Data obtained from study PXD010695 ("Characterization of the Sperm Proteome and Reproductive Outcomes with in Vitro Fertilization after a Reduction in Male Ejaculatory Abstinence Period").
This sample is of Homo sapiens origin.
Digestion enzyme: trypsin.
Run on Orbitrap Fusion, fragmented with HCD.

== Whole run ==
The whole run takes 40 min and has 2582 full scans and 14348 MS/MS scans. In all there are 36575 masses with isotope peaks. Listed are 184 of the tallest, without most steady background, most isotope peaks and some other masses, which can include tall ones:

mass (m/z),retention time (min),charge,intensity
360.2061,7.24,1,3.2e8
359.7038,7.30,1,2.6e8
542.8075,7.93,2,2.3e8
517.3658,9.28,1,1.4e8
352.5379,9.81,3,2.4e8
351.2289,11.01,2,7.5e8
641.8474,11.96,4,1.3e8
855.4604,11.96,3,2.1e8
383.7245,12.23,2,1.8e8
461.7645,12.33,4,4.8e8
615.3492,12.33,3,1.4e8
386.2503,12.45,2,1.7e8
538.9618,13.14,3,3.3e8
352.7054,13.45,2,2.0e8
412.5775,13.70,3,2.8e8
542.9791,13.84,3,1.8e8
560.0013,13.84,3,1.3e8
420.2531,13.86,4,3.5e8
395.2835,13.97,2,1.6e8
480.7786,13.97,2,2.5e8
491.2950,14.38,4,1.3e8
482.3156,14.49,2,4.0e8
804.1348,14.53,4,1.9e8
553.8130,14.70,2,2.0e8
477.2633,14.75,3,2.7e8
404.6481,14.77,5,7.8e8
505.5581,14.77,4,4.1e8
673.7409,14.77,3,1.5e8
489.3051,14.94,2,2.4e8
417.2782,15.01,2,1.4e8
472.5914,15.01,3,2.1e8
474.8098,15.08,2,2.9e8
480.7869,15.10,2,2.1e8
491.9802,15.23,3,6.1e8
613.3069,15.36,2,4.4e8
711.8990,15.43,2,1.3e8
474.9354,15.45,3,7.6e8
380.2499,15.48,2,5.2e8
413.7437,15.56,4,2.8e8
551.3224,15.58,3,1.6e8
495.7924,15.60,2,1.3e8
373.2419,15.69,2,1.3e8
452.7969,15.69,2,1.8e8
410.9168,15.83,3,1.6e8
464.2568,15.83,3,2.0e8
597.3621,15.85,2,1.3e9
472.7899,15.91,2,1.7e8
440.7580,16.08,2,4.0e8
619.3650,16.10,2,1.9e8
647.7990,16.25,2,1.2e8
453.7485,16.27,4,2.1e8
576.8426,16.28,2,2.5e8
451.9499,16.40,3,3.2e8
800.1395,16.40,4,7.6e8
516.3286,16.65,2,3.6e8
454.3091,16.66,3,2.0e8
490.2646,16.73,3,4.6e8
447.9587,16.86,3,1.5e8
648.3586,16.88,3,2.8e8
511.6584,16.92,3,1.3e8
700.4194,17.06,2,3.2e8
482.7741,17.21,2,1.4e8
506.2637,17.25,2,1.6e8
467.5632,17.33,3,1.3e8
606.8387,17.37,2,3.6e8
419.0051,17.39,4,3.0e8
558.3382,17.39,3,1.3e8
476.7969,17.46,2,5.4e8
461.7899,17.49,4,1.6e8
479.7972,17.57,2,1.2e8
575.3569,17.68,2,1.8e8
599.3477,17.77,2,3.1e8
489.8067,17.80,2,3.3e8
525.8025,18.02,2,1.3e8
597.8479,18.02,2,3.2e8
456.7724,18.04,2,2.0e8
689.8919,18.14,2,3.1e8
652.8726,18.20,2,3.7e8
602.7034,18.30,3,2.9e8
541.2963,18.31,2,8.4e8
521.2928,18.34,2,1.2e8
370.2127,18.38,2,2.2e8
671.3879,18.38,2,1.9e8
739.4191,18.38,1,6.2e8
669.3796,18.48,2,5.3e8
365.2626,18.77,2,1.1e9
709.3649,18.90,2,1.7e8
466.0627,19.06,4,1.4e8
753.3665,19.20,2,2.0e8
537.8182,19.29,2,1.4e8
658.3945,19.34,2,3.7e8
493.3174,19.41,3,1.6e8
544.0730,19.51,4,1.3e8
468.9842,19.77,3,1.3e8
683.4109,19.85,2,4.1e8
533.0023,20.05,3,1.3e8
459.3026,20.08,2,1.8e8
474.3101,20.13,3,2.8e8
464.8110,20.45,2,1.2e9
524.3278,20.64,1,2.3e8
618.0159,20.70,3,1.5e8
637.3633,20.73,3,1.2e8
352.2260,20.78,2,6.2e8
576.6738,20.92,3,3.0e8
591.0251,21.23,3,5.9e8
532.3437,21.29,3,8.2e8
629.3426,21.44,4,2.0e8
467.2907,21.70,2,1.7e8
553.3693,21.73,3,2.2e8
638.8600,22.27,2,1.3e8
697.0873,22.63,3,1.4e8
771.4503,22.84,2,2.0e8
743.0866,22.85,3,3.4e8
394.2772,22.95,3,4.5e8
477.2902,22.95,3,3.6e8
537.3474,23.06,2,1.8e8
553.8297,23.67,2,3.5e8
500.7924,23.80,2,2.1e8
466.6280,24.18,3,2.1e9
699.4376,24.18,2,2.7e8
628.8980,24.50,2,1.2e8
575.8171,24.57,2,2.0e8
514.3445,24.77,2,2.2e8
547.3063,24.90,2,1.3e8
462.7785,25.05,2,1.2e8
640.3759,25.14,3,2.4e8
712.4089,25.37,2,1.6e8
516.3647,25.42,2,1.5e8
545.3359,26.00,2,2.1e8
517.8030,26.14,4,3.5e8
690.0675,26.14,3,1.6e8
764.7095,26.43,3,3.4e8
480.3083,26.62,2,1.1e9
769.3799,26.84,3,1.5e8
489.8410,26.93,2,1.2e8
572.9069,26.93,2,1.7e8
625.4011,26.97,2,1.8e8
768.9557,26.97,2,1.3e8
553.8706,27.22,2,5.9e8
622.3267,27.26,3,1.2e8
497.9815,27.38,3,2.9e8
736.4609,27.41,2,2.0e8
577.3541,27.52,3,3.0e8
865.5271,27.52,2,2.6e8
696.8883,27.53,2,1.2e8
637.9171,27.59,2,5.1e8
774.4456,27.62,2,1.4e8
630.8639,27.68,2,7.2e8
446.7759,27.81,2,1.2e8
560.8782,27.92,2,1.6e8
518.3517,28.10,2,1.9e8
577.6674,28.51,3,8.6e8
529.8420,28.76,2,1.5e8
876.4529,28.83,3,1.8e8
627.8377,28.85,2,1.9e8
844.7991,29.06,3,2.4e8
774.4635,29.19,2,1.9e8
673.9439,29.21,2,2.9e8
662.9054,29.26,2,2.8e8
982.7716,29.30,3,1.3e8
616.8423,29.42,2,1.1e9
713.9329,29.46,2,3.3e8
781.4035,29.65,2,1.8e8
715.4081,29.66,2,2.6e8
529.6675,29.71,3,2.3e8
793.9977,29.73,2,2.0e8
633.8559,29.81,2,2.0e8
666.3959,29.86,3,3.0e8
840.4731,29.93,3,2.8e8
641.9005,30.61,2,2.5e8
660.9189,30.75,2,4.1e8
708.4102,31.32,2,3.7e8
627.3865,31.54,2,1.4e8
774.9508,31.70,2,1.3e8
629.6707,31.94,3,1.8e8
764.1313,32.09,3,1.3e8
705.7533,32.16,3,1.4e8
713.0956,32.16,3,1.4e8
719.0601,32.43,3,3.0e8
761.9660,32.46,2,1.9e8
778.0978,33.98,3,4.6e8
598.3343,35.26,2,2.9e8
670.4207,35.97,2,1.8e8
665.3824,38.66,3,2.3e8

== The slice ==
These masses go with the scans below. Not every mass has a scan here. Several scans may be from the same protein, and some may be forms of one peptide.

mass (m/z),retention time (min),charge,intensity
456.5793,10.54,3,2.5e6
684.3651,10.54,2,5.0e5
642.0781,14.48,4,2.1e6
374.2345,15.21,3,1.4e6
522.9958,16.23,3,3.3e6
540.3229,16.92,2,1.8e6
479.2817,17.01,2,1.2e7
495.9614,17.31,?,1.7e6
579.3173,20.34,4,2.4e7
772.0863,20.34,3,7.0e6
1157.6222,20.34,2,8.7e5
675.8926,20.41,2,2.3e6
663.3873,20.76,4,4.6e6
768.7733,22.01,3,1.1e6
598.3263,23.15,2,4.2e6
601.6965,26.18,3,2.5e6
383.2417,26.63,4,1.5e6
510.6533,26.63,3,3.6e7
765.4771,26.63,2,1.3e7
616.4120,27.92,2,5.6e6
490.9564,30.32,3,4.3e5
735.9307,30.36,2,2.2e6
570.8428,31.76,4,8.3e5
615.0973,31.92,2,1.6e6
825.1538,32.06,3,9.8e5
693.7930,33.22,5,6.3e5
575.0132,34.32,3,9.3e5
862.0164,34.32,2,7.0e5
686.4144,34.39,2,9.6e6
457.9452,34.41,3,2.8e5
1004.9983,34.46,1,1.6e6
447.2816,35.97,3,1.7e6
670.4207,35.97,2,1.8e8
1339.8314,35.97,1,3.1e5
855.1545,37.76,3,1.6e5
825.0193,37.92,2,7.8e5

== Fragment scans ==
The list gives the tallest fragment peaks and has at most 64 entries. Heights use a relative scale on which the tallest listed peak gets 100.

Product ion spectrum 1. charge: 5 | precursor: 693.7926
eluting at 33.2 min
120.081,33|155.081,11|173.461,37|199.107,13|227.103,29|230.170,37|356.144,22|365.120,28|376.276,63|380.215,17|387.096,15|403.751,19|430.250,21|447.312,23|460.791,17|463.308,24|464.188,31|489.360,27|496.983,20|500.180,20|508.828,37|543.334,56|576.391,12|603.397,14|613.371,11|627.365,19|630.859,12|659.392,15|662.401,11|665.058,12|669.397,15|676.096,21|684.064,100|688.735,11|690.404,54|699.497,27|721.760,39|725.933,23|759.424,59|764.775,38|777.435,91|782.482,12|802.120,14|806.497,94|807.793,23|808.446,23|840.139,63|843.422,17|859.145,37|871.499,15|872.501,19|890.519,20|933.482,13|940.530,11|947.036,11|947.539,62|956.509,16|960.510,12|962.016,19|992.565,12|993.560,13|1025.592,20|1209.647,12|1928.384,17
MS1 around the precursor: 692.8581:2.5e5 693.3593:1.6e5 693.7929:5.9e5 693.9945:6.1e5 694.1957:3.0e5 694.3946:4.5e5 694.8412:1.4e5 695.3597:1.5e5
Putative IDs: {"[+229.1629]-EALFSLGPEELGLFEDK[+229.1629]DK[+229.1629]PDAK[+229.1629]": 0.99}
Source protein: Ubiquitin carboxyl-terminal hydrolase 40 (USP40, Q9NVE5)
Marked peaks: 120.08 is imm. F, 155.08 is int(GP), 199.11 is int(PE-CO), 227.10 is int(PE), 230.17 is intact tag, 356.14 is int(PEE), 376.28 is y1, 430.25 is b2, 447.31 is y2, 496.98 is y7³⁺, 508.83 is y5²⁺, 543.33 is b3, 627.37 is y10³⁺, 659.39 is y4, 665.06 is y11³⁺, 684.06 is y12³⁺, 690.40 is b4, 721.76 is y13³⁺, 759.42 is b5-H2O, 764.78 is y14³⁺, 777.44 is b5, 807.79 is y15³⁺, 840.14 is y16³⁺, 859.15 is y17³⁺, 872.50 is b6-H2O, 890.52 is b6, 947.54 is b7, 1025.59 is y12²⁺

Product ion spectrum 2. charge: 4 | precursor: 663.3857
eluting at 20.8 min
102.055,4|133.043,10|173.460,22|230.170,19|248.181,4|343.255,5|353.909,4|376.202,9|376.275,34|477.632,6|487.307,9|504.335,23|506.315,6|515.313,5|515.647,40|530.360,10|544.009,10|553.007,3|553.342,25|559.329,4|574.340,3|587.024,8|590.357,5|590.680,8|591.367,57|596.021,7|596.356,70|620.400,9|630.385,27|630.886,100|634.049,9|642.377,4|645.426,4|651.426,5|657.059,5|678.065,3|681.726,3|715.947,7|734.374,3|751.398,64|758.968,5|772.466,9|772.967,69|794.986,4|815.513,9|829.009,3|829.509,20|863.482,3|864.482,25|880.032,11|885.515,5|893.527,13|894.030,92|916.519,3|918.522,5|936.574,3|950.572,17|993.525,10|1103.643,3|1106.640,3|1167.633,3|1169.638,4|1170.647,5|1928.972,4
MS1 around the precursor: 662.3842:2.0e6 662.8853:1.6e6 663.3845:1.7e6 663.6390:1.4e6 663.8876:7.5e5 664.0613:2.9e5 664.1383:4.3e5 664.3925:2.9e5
Putative IDs: {"[+229.1629]-K[+229.1629]K[+229.1629]DLEENIEIC[+57.0215]SQK[+229.1629]": 0.99}
Source protein: Dynein axonemal heavy chain 3 (DNAH3, Q8TD57)
Marked peaks: 102.06 is imm. E, 133.04 is imm. C(cam), 230.17 is intact tag, 353.91 is b3³⁺, 376.20 is y4²⁺, 376.28 is y1, 477.63 is b6³⁺, 487.31 is y2-NH3, 504.34 is y2, 515.65 is b7³⁺, 530.36 is b3²⁺, 553.34 is b8³⁺, 574.34 is y3-NH3, 591.37 is y3, 596.36 is b9³⁺, 634.05 is b10³⁺, 651.43 is b5²⁺, 715.95 is b6²⁺, 734.37 is y4-NH3, 751.40 is y4, 772.97 is b7²⁺, 829.51 is b8²⁺, 864.48 is y5, 885.52 is b9-NH3²⁺, 894.03 is b9²⁺, 950.57 is b10²⁺, 993.53 is y6

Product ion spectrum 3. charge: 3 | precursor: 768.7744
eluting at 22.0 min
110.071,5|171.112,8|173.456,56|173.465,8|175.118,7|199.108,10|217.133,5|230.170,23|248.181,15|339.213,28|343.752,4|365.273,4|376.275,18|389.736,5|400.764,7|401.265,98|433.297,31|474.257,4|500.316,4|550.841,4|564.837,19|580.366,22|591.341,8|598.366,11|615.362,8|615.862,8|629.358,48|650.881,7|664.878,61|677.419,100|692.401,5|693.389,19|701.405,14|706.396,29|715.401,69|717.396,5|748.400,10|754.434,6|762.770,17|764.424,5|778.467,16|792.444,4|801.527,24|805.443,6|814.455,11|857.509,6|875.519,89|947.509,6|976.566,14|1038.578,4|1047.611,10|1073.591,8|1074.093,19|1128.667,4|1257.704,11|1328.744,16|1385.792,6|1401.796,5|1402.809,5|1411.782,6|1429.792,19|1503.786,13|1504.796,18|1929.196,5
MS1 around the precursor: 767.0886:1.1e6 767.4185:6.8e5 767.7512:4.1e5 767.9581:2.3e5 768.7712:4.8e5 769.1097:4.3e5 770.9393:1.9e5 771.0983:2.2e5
Putative IDs: {"[+229.1629]-VK[+229.1629]DPTEEATPTPFGK[+229.1629]": 0.99}
Source protein: Rab3 GTPase-activating protein non-catalytic subunit (RAB3GAP2, Q9H2M9)
Marked peaks: 171.11 is int(PT-CO), 199.11 is int(PT), 230.17 is intact tag, 339.21 is y4²⁺, 343.75 is b2²⁺, 376.28 is y1, 389.74 is y5²⁺, 401.27 is b3²⁺, 433.30 is y2, 500.32 is b5²⁺, 564.84 is b6²⁺, 580.37 is y3, 629.36 is b7²⁺, 664.88 is b8²⁺, 677.42 is y4, 706.40 is b9-H2O²⁺, 715.40 is b9²⁺, 762.77 is p-H2O³⁺, 778.47 is y5, 801.53 is b3, 805.44 is b11-H2O²⁺, 814.46 is b11²⁺, 857.51 is y6-H2O, 875.52 is y6, 976.57 is y7, 1047.61 is y8, 1128.67 is b6, 1257.70 is b7, 1328.74 is b8, 1401.80 is a9, 1402.81 is a9 iso1, 1411.78 is b9-H2O, 1429.79 is b9, 1503.79 is y12, 1504.80 is y12 iso1

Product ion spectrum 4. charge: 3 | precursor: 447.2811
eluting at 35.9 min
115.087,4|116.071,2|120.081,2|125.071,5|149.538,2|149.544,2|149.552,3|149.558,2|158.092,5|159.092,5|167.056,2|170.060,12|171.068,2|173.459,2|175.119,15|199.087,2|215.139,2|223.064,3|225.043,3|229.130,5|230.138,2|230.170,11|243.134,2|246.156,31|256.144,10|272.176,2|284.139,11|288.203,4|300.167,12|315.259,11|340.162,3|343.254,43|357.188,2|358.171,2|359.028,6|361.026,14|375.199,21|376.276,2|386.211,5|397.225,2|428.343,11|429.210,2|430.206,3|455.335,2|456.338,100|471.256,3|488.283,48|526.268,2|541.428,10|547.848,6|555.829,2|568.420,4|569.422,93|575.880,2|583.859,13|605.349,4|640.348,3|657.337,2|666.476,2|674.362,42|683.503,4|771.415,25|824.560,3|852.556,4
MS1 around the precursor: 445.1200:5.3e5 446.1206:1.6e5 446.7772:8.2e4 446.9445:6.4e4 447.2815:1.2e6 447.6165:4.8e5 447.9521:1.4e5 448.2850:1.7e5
Putative IDs: {"[+229.1629]-LLLPWLEAR": 0.99}
Source protein: Clathrin heavy chain 1 (CLTC, Q00610)
Marked peaks: 158.09 is y1-NH3, 159.09 is imm. W, 175.12 is y1, 215.14 is int(LE-CO), 229.13 is y2-NH3, 230.17 is intact tag, 243.13 is int(LE), 246.16 is y2, 256.14 is int(PW-CO), 284.14 is int(PW), 315.26 is a1, 343.25 is b1, 357.19 is y3-H2O, 358.17 is y3-NH3, 375.20 is y3, 386.21 is y6²⁺, 397.23 is int(LPW), 428.34 is a2, 429.21 is int(WLE), 456.34 is b2, 471.26 is y4-NH3, 488.28 is y4, 526.27 is int(PWLE), 541.43 is a3, 569.42 is b3, 657.34 is y5-NH3, 666.48 is b4, 674.36 is y5, 771.42 is y6, 824.56 is a5, 852.56 is b5

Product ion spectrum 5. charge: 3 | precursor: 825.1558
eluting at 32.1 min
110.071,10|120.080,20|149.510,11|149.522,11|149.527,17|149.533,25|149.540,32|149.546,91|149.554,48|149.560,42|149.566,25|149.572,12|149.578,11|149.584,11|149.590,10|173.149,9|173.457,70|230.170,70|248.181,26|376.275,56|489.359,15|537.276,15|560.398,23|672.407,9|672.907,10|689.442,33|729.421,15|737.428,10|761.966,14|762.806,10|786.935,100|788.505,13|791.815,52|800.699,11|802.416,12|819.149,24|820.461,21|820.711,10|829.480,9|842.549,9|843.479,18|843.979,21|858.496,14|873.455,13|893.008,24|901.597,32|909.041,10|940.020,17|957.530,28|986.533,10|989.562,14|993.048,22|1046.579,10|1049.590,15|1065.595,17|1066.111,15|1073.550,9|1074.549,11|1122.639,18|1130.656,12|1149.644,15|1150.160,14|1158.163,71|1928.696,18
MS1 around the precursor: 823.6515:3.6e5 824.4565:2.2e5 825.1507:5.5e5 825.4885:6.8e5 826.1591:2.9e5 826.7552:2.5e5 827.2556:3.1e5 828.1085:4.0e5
Putative IDs: {"[+229.1629]-SK[+100.0160]QEALK[+229.1629]NDLVEALK[+229.1629]": 0.85, "anything else": 0.15}
Source protein: F-actin-capping protein subunit beta (CAPZB, P47756)
Marked peaks: 230.17 is intact tag, 376.28 is y1, 489.36 is y2, 560.40 is y3, 672.41 is b7²⁺, 672.91 is b7²⁺ iso1, 689.44 is y4, 729.42 is b8²⁺, 786.94 is b9²⁺, 788.51 is y5, 802.42 is b4, 819.15 is p-H2O³⁺, 843.48 is b10²⁺, 843.98 is b10²⁺ iso1, 873.46 is b5, 893.01 is b11²⁺, 901.60 is y6, 957.53 is b12²⁺, 986.53 is b6, 993.05 is b13²⁺, 1049.59 is b14²⁺, 1130.66 is y8

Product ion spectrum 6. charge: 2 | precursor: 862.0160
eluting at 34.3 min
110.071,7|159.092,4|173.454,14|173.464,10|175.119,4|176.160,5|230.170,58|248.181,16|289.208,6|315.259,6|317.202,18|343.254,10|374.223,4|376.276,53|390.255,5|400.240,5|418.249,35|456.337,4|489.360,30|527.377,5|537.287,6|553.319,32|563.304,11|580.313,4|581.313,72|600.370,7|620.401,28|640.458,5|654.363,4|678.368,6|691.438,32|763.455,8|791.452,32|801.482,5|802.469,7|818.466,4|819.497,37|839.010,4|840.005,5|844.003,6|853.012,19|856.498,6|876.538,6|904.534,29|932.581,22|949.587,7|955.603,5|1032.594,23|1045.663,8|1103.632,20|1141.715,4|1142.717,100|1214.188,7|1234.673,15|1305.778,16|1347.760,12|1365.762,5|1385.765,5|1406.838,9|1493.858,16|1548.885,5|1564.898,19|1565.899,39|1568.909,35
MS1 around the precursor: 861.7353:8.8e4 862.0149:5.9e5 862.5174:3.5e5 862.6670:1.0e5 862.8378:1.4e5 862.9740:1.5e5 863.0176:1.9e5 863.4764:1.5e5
Putative IDs: {"[+229.1629]-STYPLLQAMLK[+229.1629]": 0.99}
Source protein: Dynein axonemal heavy chain 3 (DNAH3, Q8TD57)
Marked peaks: 230.17 is intact tag, 289.21 is a1, 317.20 is b1, 376.28 is y1, 390.26 is a2, 400.24 is b2-H2O, 418.25 is b2, 489.36 is y2, 553.32 is a3, 563.30 is b3-H2O, 581.31 is b3, 620.40 is y3, 654.36 is int(PLLQAM), 678.37 is b4, 691.44 is y4, 763.46 is a5, 791.45 is b5, 802.47 is y5-NH3, 819.50 is y5, 853.01 is p-H2O²⁺, 876.54 is a6, 904.53 is b6, 932.58 is y6, 1032.59 is b7, 1045.66 is y7, 1103.63 is b8, 1142.72 is y8, 1234.67 is b9, 1305.78 is y9, 1347.76 is b10, 1406.84 is y10

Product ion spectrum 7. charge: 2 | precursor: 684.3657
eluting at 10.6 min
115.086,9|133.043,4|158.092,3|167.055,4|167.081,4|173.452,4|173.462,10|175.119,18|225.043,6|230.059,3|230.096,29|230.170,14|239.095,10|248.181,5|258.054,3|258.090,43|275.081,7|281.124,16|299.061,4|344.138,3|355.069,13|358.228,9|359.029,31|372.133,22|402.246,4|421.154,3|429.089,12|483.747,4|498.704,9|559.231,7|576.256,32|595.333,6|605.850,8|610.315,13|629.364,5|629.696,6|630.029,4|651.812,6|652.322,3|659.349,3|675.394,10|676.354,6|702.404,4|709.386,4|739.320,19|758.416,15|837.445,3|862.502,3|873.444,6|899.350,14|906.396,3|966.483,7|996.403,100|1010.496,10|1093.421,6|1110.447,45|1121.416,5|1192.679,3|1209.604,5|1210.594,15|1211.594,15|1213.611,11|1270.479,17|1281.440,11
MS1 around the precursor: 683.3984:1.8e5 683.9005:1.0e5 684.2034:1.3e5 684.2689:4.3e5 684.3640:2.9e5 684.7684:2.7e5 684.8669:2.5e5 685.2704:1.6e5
Putative IDs: {"[+229.1629]-QHDVQELNR": 0.90}
Source protein: Ubiquitin carboxyl-terminal hydrolase 40 (USP40, Q9NVE5)
Marked peaks: 158.09 is y1-NH3, 175.12 is y1, 230.17 is intact tag, 358.23 is b1, 402.25 is y3, 483.75 is b6²⁺, 610.32 is b3, 659.35 is y5, 709.39 is b4, 758.42 is y6, 837.45 is b5, 873.44 is y7, 966.48 is b6, 1010.50 is y8

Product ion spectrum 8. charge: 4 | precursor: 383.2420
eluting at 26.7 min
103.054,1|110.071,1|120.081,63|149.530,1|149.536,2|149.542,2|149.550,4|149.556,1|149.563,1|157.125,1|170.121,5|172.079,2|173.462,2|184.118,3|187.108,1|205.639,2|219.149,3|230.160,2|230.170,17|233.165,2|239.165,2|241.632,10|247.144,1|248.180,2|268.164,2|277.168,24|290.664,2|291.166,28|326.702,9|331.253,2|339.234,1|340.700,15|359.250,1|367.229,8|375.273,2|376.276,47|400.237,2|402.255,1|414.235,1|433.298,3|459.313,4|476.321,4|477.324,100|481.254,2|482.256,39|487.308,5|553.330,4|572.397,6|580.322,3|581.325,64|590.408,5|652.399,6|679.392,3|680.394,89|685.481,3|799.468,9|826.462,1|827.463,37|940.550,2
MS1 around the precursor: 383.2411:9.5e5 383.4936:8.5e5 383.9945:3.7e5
Putative IDs: {"[+229.1629]-HDVVFLITK[+229.1629]": 0.99}
Source protein: Clathrin heavy chain 1 (CLTC, Q00610)
Marked peaks: 110.07 is imm. H, 120.08 is imm. F, 184.12 is b1²⁺, 219.15 is int(VF-CO), 230.16 is y2-H2O²⁺, 230.17 is intact tag, 239.17 is y2²⁺, 241.63 is b2²⁺, 247.14 is int(VF), 291.17 is b3²⁺, 339.23 is a1, 340.70 is b4²⁺, 359.25 is y1-NH3, 367.23 is b1, 376.28 is y1, 414.24 is b5²⁺, 459.31 is y2-H2O, 477.32 is y2, 482.26 is b2, 553.33 is a3, 572.40 is y3-H2O, 581.33 is b3, 590.41 is y3, 652.40 is a4, 680.39 is b4, 685.48 is y4-H2O, 799.47 is a5, 827.46 is b5, 940.55 is b6

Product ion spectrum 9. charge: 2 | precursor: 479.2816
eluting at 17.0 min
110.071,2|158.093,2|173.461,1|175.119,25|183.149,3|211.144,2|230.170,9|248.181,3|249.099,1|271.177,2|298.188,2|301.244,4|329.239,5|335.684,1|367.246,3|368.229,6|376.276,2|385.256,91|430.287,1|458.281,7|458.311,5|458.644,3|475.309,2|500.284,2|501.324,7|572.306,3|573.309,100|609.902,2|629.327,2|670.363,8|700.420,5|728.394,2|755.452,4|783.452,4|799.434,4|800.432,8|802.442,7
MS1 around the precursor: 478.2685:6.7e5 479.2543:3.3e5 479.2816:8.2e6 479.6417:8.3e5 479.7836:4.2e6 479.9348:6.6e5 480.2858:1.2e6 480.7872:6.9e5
Putative IDs: no peptide assigned

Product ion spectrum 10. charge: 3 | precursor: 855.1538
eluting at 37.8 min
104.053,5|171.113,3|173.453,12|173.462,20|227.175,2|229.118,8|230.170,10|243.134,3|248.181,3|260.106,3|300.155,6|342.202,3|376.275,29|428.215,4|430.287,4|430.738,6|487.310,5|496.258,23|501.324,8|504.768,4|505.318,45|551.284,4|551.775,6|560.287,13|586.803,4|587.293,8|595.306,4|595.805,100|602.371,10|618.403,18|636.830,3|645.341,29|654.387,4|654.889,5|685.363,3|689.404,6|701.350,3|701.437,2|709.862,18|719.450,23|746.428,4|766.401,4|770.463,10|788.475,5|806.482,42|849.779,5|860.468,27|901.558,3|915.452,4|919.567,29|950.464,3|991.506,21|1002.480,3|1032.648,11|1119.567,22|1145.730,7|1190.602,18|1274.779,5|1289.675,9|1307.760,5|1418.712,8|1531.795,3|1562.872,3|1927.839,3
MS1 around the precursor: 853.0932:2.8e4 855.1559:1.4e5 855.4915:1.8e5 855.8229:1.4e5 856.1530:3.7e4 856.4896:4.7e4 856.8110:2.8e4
Putative IDs: {"[+229.1629]-TVATSGNMQAVELLLSTLEK[+229.1629]": 0.99}
Source protein: Interferon-induced helicase C domain-containing protein 1 (IFIH1, Q9BYX4)
Marked peaks: 104.05 is imm. M, 171.11 is int(VA), 227.18 is int(LL), 229.12 is int(VE), 230.17 is intact tag, 243.13 is int(EL), 260.11 is int(MQ), 300.16 is int(AVE), 342.20 is int(VEL), 376.28 is y1, 428.22 is int(QAVE), 430.29 is b2, 487.31 is y2-H2O, 501.32 is b3, 505.32 is y2, 602.37 is b4, 618.40 is y3, 689.40 is b5, 701.44 is y4-H2O, 719.45 is y4, 746.43 is b6, 788.48 is y5-H2O, 806.48 is y5, 860.47 is b7, 901.56 is y6-H2O, 919.57 is y6, 991.51 is b8, 1032.65 is y7, 1119.57 is b9, 1145.73 is y8, 1190.60 is b10, 1274.78 is y9, 1289.68 is b11, 1418.71 is b12, 1531.80 is b13

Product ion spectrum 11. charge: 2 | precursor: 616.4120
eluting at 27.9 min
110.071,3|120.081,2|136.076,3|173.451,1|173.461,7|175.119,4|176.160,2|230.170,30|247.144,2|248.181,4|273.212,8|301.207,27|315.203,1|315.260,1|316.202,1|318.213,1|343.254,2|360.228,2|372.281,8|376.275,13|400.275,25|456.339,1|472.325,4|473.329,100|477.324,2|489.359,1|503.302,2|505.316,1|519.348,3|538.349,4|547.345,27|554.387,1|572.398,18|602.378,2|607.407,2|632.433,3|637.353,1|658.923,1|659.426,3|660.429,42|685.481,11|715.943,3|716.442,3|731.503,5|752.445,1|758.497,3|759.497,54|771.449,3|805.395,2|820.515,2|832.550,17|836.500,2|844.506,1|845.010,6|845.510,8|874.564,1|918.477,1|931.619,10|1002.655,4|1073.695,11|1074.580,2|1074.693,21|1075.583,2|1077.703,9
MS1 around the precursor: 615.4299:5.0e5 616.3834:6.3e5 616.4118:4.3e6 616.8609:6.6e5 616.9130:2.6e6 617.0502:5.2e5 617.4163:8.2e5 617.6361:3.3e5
Putative IDs: {"[+229.1629]-AVFLVPK[+229.1629]": 0.99}
Source protein: Rab3 GTPase-activating protein non-catalytic subunit (RAB3GAP2, Q9H2M9)
Marked peaks: 120.08 is imm. F, 230.17 is intact tag, 247.14 is int(VF), 273.21 is a1, 301.21 is b1, 360.23 is int(VFL), 372.28 is a2, 376.28 is y1, 400.28 is b2, 473.33 is y2, 519.35 is a3, 547.35 is b3, 554.39 is y3-H2O, 572.40 is y3, 607.41 is p-H2O²⁺, 632.43 is a4, 660.43 is b4, 685.48 is y4, 731.50 is a5, 759.50 is b5, 832.55 is y5, 931.62 is y6

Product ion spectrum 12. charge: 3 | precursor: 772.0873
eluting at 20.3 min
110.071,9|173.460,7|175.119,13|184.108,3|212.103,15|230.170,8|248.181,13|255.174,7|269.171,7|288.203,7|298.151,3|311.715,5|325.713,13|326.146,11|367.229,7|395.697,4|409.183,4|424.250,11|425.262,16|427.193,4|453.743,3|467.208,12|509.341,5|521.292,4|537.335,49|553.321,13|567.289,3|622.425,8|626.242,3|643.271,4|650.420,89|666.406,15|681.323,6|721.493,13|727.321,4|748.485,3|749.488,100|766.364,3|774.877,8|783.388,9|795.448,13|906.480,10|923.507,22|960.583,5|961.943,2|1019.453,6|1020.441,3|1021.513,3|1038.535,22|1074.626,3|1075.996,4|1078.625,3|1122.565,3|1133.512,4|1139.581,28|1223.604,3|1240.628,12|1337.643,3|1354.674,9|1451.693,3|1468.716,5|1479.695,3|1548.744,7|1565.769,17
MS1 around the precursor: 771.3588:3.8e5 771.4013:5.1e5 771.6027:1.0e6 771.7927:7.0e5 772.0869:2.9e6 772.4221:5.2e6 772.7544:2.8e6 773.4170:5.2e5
Putative IDs: {"[+229.1629]-HGLLVPNNTTDQELQHIR": 0.99}
Source protein: Eukaryotic translation initiation factor 6 (EIF6, P56537)
Marked peaks: 110.07 is imm. H, 175.12 is y1, 184.11 is int(PN-CO), 212.10 is int(PN), 230.17 is intact tag, 269.17 is b3²⁺, 288.20 is y2, 325.71 is b4²⁺, 326.15 is int(PNN), 367.23 is b1, 424.25 is b2, 425.26 is y3, 427.19 is int(PNNT), 453.74 is y7-NH3²⁺, 509.34 is a3, 537.34 is b3, 553.32 is y4, 622.43 is a4, 643.27 is int(PNNTTD), 650.42 is b4, 666.41 is y5, 721.49 is a5, 749.49 is b5, 774.88 is y13-NH3²⁺, 783.39 is y13²⁺, 795.45 is y6, 906.48 is y7-NH3, 923.51 is y7, 960.58 is b7, 1021.51 is y8-NH3, 1038.54 is y8, 1074.63 is b8, 1122.57 is y9-NH3, 1139.58 is y9, 1223.60 is y10-NH3, 1240.63 is y10, 1337.64 is y11-NH3, 1354.67 is y11, 1451.69 is y12-NH3, 1468.72 is y12, 1548.74 is y13-NH3, 1565.77 is y13

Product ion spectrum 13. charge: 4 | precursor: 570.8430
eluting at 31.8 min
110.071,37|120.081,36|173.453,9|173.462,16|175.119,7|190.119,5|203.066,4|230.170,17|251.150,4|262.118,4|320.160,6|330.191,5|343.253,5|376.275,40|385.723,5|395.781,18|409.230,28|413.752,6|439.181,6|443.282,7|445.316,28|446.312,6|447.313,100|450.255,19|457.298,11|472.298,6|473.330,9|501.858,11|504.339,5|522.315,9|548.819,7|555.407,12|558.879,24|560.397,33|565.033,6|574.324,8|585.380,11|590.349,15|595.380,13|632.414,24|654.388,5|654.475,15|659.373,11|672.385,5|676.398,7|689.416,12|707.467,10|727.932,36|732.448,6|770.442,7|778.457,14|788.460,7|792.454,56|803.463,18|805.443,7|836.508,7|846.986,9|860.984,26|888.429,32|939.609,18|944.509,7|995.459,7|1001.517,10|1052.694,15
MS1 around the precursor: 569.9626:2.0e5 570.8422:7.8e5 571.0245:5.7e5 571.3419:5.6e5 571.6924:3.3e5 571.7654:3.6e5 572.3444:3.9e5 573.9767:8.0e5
Putative IDs: {"[+229.1629]-IELFQILRPDEHIAK[+229.1629]": 0.99}
Source protein: Transforming growth factor beta-3 proprotein (TGFB3, P10600)
Marked peaks: 110.07 is imm. H, 120.08 is imm. F, 230.17 is intact tag, 251.15 is int(HI), 343.25 is b1, 376.28 is y1, 413.75 is y5²⁺, 447.31 is y2, 472.30 is b2, 560.40 is y3, 574.32 is b12³⁺, 585.38 is b3, 654.39 is y9²⁺, 727.93 is b10²⁺, 732.45 is b4, 792.45 is b11²⁺, 860.98 is b12²⁺

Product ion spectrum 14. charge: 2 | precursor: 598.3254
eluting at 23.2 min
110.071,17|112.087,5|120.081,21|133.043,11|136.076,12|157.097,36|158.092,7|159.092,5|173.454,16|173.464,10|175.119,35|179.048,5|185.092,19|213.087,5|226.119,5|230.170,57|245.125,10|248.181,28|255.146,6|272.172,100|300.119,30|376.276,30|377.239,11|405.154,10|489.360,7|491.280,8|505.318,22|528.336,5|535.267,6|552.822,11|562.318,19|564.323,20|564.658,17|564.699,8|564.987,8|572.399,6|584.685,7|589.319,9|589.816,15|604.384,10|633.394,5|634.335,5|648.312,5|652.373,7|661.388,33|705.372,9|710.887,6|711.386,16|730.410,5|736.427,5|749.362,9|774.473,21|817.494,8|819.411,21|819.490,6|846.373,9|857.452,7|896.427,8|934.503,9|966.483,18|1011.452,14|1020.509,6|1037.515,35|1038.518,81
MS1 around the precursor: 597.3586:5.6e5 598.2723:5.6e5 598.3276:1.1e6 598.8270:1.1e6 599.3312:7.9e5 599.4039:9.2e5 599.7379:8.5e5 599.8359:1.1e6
Putative IDs: {"[+229.1629]-FNAVLC[+57.0215]SR": 0.95}
Source protein: Annexin A11 (ANXA11, P50995)
Marked peaks: 112.09 is imm. R-NH3, 120.08 is imm. F, 133.04 is imm. C(cam), 158.09 is y1-NH3, 175.12 is y1, 230.17 is intact tag, 245.13 is y2-NH3, 377.24 is b1, 405.15 is y3-NH3, 491.28 is b2, 535.27 is y4, 562.32 is b3, 589.32 is p-H2O²⁺, 589.82 is p-NH3²⁺, 633.39 is a4, 634.34 is y5, 661.39 is b4, 705.37 is y6, 774.47 is b5, 819.41 is y7, 934.50 is b6

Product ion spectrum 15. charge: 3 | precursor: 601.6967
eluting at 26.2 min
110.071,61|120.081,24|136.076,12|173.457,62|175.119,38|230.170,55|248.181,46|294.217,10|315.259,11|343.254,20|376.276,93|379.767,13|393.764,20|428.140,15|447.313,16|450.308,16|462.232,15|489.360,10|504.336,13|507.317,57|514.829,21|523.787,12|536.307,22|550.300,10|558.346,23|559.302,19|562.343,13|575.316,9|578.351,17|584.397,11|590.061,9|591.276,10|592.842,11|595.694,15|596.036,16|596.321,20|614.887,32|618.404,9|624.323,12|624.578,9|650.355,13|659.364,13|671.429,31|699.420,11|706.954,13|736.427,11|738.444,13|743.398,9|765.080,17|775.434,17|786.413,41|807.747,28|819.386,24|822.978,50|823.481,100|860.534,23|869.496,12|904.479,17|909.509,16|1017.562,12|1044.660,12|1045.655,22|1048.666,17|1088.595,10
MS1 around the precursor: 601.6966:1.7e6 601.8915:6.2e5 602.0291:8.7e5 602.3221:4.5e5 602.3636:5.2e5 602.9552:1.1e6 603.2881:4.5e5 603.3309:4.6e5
Putative IDs: {"[+229.1629]-K[+229.1629]QALESILASER": 0.99}
Source protein: Rab3 GTPase-activating protein non-catalytic subunit (RAB3GAP2, Q9H2M9)
Marked peaks: 175.12 is y1, 230.17 is intact tag, 294.22 is b1²⁺, 393.76 is b3²⁺, 450.31 is b4²⁺, 462.23 is y4, 514.83 is b5²⁺, 558.35 is b6²⁺, 575.32 is y5, 595.69 is p-H2O³⁺, 614.89 is b7²⁺, 671.43 is b8²⁺, 706.95 is b9²⁺, 775.43 is y7, 904.48 is y8, 1017.56 is y9, 1088.60 is y10
Probable second peptide in the scan: [+229.1629]-ILGADTSVDLEETGR/3 at m/z 602.32, with 584.40 is b4, 591.28 is y5, 699.42 is b5, 819.39 is y7

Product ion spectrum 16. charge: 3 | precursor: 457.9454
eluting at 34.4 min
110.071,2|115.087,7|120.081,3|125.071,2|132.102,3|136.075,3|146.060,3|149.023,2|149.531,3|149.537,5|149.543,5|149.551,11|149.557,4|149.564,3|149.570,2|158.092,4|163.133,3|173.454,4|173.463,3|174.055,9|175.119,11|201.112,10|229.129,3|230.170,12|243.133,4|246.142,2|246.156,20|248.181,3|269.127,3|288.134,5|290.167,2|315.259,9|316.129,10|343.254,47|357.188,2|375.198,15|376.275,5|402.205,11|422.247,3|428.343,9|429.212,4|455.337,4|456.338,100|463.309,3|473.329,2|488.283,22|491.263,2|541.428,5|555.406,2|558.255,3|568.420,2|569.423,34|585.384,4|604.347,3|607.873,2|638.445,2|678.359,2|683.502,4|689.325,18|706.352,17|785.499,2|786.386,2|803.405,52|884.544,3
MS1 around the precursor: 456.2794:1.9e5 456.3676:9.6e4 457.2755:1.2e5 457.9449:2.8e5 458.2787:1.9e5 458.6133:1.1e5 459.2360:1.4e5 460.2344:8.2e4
Relative to scan 4, the neutral mass is about 31.99 Da heavier. Recurring here: scan 4's b1, b2, b3, y1, y2, y3 and y4. Moved by the same mass, divided by the ion's charge: that scan's b5 to 884.54, y5 to 706.35, y6 to 803.41, y6²⁺ to 402.21.
Putative IDs: {"[+229.1629]-LLLPW[+31.9898]LEAR": 0.90}
Source protein: Clathrin heavy chain 1 (CLTC, Q00610)
Marked peaks: 158.09 is y1-NH3, 175.12 is y1, 229.13 is y2-NH3, 230.17 is intact tag, 243.13 is int(LE), 246.16 is y2, 288.13 is int(PW[+31.9898]-CO), 315.26 is a1, 316.13 is int(PW[+31.9898]), 343.25 is b1, 357.19 is y3-H2O, 375.20 is y3, 402.21 is y6²⁺, 428.34 is a2, 429.21 is int(LPW[+31.9898]), 456.34 is b2, 488.28 is y4, 541.43 is a3, 558.26 is int(PW[+31.9898]LE), 569.42 is b3, 689.33 is y5-NH3, 706.35 is y5, 803.41 is y6, 884.54 is b5

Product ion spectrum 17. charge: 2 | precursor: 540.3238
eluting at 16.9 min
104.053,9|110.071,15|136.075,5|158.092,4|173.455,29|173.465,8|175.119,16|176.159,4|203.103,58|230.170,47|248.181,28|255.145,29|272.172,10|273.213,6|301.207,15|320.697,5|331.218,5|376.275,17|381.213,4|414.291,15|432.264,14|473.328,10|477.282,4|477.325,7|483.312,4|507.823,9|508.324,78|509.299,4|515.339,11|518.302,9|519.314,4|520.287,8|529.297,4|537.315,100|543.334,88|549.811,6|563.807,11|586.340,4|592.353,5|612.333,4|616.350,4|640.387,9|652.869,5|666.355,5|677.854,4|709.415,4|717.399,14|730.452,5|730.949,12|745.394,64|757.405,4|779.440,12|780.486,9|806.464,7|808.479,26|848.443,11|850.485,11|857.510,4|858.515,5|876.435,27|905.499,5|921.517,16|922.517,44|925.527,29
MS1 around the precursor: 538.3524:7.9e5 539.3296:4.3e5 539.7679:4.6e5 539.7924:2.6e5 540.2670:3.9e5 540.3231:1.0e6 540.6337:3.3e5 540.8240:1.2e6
Putative IDs: {"[+229.1629]-ALEPPAPR": 0.99}
Source protein: Ubiquitin carboxyl-terminal hydrolase 40 (USP40, Q9NVE5)
Marked peaks: 158.09 is y1-NH3, 175.12 is y1, 230.17 is intact tag, 255.15 is y2-NH3, 272.17 is y2, 273.21 is a1, 301.21 is b1, 414.29 is b2, 515.34 is a3, 520.29 is y5-NH3, 537.32 is y5, 543.33 is b3, 640.39 is b4, 666.36 is y6, 779.44 is y7, 780.49 is a6, 808.48 is b6

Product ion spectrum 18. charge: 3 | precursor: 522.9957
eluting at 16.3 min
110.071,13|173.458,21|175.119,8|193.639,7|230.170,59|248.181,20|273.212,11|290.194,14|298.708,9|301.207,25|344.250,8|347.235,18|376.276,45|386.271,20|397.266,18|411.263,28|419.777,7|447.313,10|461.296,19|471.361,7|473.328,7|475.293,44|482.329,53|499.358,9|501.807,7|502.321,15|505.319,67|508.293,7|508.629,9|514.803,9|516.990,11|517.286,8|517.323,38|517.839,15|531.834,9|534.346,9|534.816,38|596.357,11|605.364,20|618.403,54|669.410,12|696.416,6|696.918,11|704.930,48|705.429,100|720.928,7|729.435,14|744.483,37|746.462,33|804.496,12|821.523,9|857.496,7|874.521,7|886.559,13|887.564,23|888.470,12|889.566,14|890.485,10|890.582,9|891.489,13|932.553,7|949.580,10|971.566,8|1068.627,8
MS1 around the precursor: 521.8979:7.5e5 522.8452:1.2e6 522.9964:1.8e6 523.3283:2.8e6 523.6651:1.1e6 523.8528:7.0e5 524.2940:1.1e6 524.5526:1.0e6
Putative IDs: {"[+229.1629]-RLPPQQIEK[+229.1629]": 0.99}
Source protein: F-actin-capping protein subunit beta (CAPZB, P47756)
Marked peaks: 193.64 is b1²⁺, 230.17 is intact tag, 290.19 is b3-NH3²⁺, 298.71 is b3²⁺, 347.24 is b4²⁺, 376.28 is y1, 386.27 is b1, 411.26 is b5²⁺, 471.36 is a2, 475.29 is b6²⁺, 482.33 is b2-NH3, 499.36 is b2, 505.32 is y2, 516.99 is p-H2O³⁺, 517.32 is p-NH3³⁺, 531.83 is b7²⁺, 534.82 is y7²⁺, 596.36 is b8²⁺, 618.40 is y3, 729.44 is y4-NH3, 746.46 is y4, 804.50 is b5-NH3, 821.52 is b5, 857.50 is y5-NH3, 874.52 is y5, 932.55 is b6-NH3, 949.58 is b6, 971.57 is y6, 1068.63 is y7

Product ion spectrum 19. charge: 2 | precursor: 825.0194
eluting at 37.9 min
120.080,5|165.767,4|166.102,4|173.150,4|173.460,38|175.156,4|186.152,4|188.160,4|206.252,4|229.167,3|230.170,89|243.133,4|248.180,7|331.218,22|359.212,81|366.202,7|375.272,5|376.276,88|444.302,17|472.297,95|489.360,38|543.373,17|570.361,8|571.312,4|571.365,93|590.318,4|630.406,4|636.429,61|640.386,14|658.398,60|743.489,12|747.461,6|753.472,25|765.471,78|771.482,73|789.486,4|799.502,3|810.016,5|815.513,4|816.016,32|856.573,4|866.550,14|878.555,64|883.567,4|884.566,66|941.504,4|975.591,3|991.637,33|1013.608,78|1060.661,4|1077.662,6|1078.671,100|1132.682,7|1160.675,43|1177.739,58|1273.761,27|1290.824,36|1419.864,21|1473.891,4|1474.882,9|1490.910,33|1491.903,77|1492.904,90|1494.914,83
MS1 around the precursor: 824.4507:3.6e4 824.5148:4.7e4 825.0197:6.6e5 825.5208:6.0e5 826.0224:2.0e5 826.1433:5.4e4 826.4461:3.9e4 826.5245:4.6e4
Putative IDs: {"[+229.1629]-ELVSLIEFLK[+229.1629]": 0.99}
Source protein: Dynein axonemal heavy chain 3 (DNAH3, Q8TD57)
Marked peaks: 120.08 is imm. F, 230.17 is intact tag, 243.13 is int(IE), 331.22 is a1, 359.21 is b1, 376.28 is y1, 444.30 is a2, 472.30 is b2, 489.36 is y2, 543.37 is a3, 571.37 is b3, 630.41 is a4, 636.43 is y3, 640.39 is b4-H2O, 658.40 is b4, 743.49 is a5, 747.46 is y4-H2O, 753.47 is b5-H2O, 765.47 is y4, 771.48 is b5, 816.02 is p-H2O²⁺, 856.57 is a6, 866.55 is b6-H2O, 878.56 is y5, 884.57 is b6, 991.64 is y6, 1013.61 is b7, 1060.66 is y7-H2O, 1078.67 is y7, 1132.68 is a8, 1160.68 is b8, 1177.74 is y8, 1273.76 is b9, 1290.82 is y9

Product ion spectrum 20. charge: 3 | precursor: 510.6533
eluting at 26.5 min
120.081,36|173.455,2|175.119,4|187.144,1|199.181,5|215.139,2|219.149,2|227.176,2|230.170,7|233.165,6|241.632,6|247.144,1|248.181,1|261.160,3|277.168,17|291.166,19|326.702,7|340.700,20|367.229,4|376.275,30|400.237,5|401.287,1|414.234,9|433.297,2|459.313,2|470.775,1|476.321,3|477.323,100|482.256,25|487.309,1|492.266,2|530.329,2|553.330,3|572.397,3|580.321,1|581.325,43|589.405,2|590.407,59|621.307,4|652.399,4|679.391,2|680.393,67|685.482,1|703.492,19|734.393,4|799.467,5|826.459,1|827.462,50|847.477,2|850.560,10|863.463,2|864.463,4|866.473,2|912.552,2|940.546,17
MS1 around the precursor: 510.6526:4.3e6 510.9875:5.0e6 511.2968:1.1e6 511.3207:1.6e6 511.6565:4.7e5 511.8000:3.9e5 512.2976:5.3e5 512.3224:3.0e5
Same neutral mass as scan 8, at another charge and at about the same time. Shared peaks include scan 8's b4, b4²⁺, b5, b5²⁺, b6, y1, y2 and y3.
Putative IDs: {"[+229.1629]-HDVVFLITK[+229.1629]": 0.99}
Source protein: Clathrin heavy chain 1 (CLTC, Q00610)
Marked peaks: 120.08 is imm. F, 187.14 is int(IT-CO), 199.18 is int(LI-CO), 215.14 is int(IT), 219.15 is int(VF-CO), 227.18 is int(LI), 230.17 is intact tag, 233.17 is int(FL-CO), 241.63 is b2²⁺, 247.14 is int(VF), 261.16 is int(FL), 291.17 is b3²⁺, 340.70 is b4²⁺, 367.23 is b1, 376.28 is y1, 414.23 is b5²⁺, 459.31 is y2-H2O, 470.78 is b6²⁺, 477.32 is y2, 482.26 is b2, 553.33 is a3, 572.40 is y3-H2O, 581.33 is b3, 590.41 is y3, 652.40 is a4, 680.39 is b4, 685.48 is y4-H2O, 703.49 is y4, 799.47 is a5, 827.46 is b5, 850.56 is y5, 912.55 is a6, 940.55 is b6

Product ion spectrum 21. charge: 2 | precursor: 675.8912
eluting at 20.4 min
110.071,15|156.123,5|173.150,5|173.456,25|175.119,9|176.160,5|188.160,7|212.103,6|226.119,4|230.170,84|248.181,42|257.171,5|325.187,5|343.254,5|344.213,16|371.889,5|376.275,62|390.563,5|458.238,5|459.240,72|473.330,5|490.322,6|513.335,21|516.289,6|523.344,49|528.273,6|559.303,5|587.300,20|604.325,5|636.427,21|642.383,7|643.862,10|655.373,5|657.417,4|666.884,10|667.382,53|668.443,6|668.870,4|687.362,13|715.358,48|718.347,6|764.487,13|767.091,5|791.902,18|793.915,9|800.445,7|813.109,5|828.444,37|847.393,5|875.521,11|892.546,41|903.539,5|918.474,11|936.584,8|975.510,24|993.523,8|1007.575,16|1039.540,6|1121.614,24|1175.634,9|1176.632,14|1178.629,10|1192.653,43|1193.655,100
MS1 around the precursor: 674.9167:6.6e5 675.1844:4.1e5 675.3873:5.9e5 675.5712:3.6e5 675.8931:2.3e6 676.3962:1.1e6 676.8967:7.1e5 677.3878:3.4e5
Putative IDs: {"[+229.1629]-NDQQIFK[+229.1629]": 0.99}
Source protein: Ubiquitin carboxyl-terminal hydrolase 40 (USP40, Q9NVE5)
Marked peaks: 230.17 is intact tag, 344.21 is b1, 376.28 is y1, 459.24 is b2, 523.34 is y2, 559.30 is a3, 587.30 is b3, 636.43 is y3, 666.88 is p-H2O²⁺, 667.38 is p-NH3²⁺, 687.36 is a4, 715.36 is b4, 764.49 is y4, 800.45 is a5, 828.44 is b5, 875.52 is y5-NH3, 892.55 is y5, 975.51 is b6, 1007.58 is y6

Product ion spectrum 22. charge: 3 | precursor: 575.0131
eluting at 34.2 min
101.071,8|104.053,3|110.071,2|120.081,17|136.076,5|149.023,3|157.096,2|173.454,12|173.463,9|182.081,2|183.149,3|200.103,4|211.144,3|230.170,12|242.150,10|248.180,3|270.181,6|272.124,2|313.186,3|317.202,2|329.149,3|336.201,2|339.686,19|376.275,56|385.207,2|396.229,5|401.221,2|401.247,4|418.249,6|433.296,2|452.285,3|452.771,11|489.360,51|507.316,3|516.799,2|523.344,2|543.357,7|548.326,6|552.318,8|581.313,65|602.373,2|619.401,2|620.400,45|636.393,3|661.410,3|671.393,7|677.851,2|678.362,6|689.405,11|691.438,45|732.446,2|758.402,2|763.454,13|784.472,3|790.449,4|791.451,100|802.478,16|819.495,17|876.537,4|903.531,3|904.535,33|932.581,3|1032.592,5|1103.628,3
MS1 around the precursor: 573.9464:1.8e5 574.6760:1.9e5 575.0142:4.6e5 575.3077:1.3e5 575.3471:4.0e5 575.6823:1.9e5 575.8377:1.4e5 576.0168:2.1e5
Same neutral mass as scan 6, at another charge and at about the same time. The peaks in common include that scan's b7, b8, y1, y2, y3, y4, y5 and y6.
Putative IDs: {"[+229.1629]-STYPLLQAMLK[+229.1629]": 0.99}
Source protein: Dynein axonemal heavy chain 3 (DNAH3, Q8TD57)
Marked peaks: 101.07 is imm. Q, 104.05 is imm. M, 136.08 is imm. Y, 183.15 is int(PL-CO), 200.10 is int(QA), 211.14 is int(PL), 230.17 is intact tag, 242.15 is int(LQ), 313.19 is int(LQA), 317.20 is b1, 376.28 is y1, 418.25 is b2, 452.29 is int(PLLQ), 489.36 is y2, 581.31 is b3, 620.40 is y3, 678.36 is b4, 691.44 is y4, 763.45 is a5, 791.45 is b5, 819.50 is y5, 876.54 is a6, 904.54 is b6, 932.58 is y6, 1032.59 is b7, 1103.63 is b8

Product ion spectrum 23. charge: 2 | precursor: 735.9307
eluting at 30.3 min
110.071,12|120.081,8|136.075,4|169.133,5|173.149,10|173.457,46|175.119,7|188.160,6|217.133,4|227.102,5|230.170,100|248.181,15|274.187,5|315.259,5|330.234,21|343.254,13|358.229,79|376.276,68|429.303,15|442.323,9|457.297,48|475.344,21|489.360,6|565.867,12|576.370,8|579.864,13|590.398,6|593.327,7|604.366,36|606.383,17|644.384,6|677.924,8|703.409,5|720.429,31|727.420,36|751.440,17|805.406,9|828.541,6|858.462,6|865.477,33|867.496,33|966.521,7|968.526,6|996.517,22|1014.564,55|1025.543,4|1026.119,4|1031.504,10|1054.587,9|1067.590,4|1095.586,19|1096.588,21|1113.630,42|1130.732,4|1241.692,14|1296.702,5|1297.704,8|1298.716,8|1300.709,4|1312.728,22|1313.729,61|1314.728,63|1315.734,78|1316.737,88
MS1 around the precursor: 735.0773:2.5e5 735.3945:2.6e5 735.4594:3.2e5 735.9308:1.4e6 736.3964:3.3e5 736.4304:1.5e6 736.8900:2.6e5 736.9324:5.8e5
Putative IDs: {"[+229.1629]-QVFFNMVK[+229.1629]": 0.99}
Source protein: Dynein axonemal heavy chain 3 (DNAH3, Q8TD57)
Marked peaks: 120.08 is imm. F, 230.17 is intact tag, 330.23 is a1, 358.23 is b1, 376.28 is y1, 429.30 is a2, 457.30 is b2, 475.34 is y2, 576.37 is a3, 604.37 is b3, 606.38 is y3, 720.43 is y4, 727.42 is p-NH3²⁺, 751.44 is b4, 865.48 is b5, 867.50 is y5, 968.53 is a6, 996.52 is b6, 1014.56 is y6, 1067.59 is a7, 1095.59 is b7, 1096.59 is b7 iso1, 1113.63 is y7

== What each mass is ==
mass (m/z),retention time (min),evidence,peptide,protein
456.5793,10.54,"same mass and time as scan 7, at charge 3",[+229.1629]-QHDVQELNR,USP40
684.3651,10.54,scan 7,[+229.1629]-QHDVQELNR,USP40
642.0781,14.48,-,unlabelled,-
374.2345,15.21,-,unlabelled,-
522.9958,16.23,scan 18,[+229.1629]-RLPPQQIEK[+229.1629],CAPZB
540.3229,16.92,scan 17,[+229.1629]-ALEPPAPR,USP40
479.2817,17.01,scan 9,unlabelled,-
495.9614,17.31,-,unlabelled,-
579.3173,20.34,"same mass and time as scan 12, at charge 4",[+229.1629]-HGLLVPNNTTDQELQHIR,EIF6
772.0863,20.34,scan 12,[+229.1629]-HGLLVPNNTTDQELQHIR,EIF6
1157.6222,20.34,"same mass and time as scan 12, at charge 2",[+229.1629]-HGLLVPNNTTDQELQHIR,EIF6
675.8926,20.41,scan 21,[+229.1629]-NDQQIFK[+229.1629],USP40
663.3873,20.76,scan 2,[+229.1629]-K[+229.1629]K[+229.1629]DLEENIEIC[+57.0215]SQK[+229.1629],DNAH3
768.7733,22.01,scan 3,[+229.1629]-VK[+229.1629]DPTEEATPTPFGK[+229.1629],RAB3GAP2
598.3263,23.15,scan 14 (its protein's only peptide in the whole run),[+229.1629]-FNAVLC[+57.0215]SR,ANXA11 (rests on one peptide)
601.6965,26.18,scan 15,[+229.1629]-K[+229.1629]QALESILASER,RAB3GAP2
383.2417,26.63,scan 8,[+229.1629]-HDVVFLITK[+229.1629],CLTC
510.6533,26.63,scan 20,[+229.1629]-HDVVFLITK[+229.1629],CLTC
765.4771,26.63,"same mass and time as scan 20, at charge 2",[+229.1629]-HDVVFLITK[+229.1629],CLTC
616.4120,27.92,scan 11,[+229.1629]-AVFLVPK[+229.1629],RAB3GAP2
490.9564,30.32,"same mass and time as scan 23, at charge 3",[+229.1629]-QVFFNMVK[+229.1629],DNAH3
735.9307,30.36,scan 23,[+229.1629]-QVFFNMVK[+229.1629],DNAH3
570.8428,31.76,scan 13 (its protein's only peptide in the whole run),[+229.1629]-IELFQILRPDEHIAK[+229.1629],TGFB3 (rests on one peptide)
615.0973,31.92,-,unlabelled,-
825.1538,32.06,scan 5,[+229.1629]-SK[+100.0160]QEALK[+229.1629]NDLVEALK[+229.1629],CAPZB
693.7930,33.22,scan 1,[+229.1629]-EALFSLGPEELGLFEDK[+229.1629]DK[+229.1629]PDAK[+229.1629],USP40
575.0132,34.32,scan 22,[+229.1629]-STYPLLQAMLK[+229.1629],DNAH3
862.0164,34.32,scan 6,[+229.1629]-STYPLLQAMLK[+229.1629],DNAH3
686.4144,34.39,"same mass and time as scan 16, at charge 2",[+229.1629]-LLLPW[+31.9898]LEAR,CLTC
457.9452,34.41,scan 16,[+229.1629]-LLLPW[+31.9898]LEAR,CLTC
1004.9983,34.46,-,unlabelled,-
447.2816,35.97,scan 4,[+229.1629]-LLLPWLEAR,CLTC
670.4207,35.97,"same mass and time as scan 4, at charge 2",[+229.1629]-LLLPWLEAR,CLTC
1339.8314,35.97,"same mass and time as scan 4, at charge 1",[+229.1629]-LLLPWLEAR,CLTC
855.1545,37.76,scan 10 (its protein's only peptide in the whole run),[+229.1629]-TVATSGNMQAVELLLSTLEK[+229.1629],IFIH1 (rests on one peptide)
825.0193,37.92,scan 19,[+229.1629]-ELVSLIEFLK[+229.1629],DNAH3

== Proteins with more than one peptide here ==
- Scans 1, 7, 17 and 21: 4 peptides of Ubiquitin carboxyl-terminal hydrolase 40 (USP40, Q9NVE5). These scans cover residues 28-35, 67-89, 131-139 and 424-430 of its 1235 residues.
- Scans 2, 6, 19, 22 and 23: 4 peptides of Dynein axonemal heavy chain 3 (DNAH3, Q8TD57). These scans cover residues 721-730, 854-864, 2322-2329 and 2950-2963 of its 4116 residues.
- Scans 3, 11 and 15: 3 peptides of Rab3 GTPase-activating protein non-catalytic subunit (RAB3GAP2, Q9H2M9). These scans cover residues 97-103, 592-603 and 1234-1248 of its 1393 residues.
- Scans 4, 8, 16 and 20: 2 peptides of Clathrin heavy chain 1 (CLTC, Q00610). These scans cover residues 270-278 and 857-865 of its 1675 residues.
- Scans 5 and 18: 2 peptides of F-actin-capping protein subunit beta (CAPZB, P47756). These scans cover residues 15-23 and 253-267 of its 272 residues.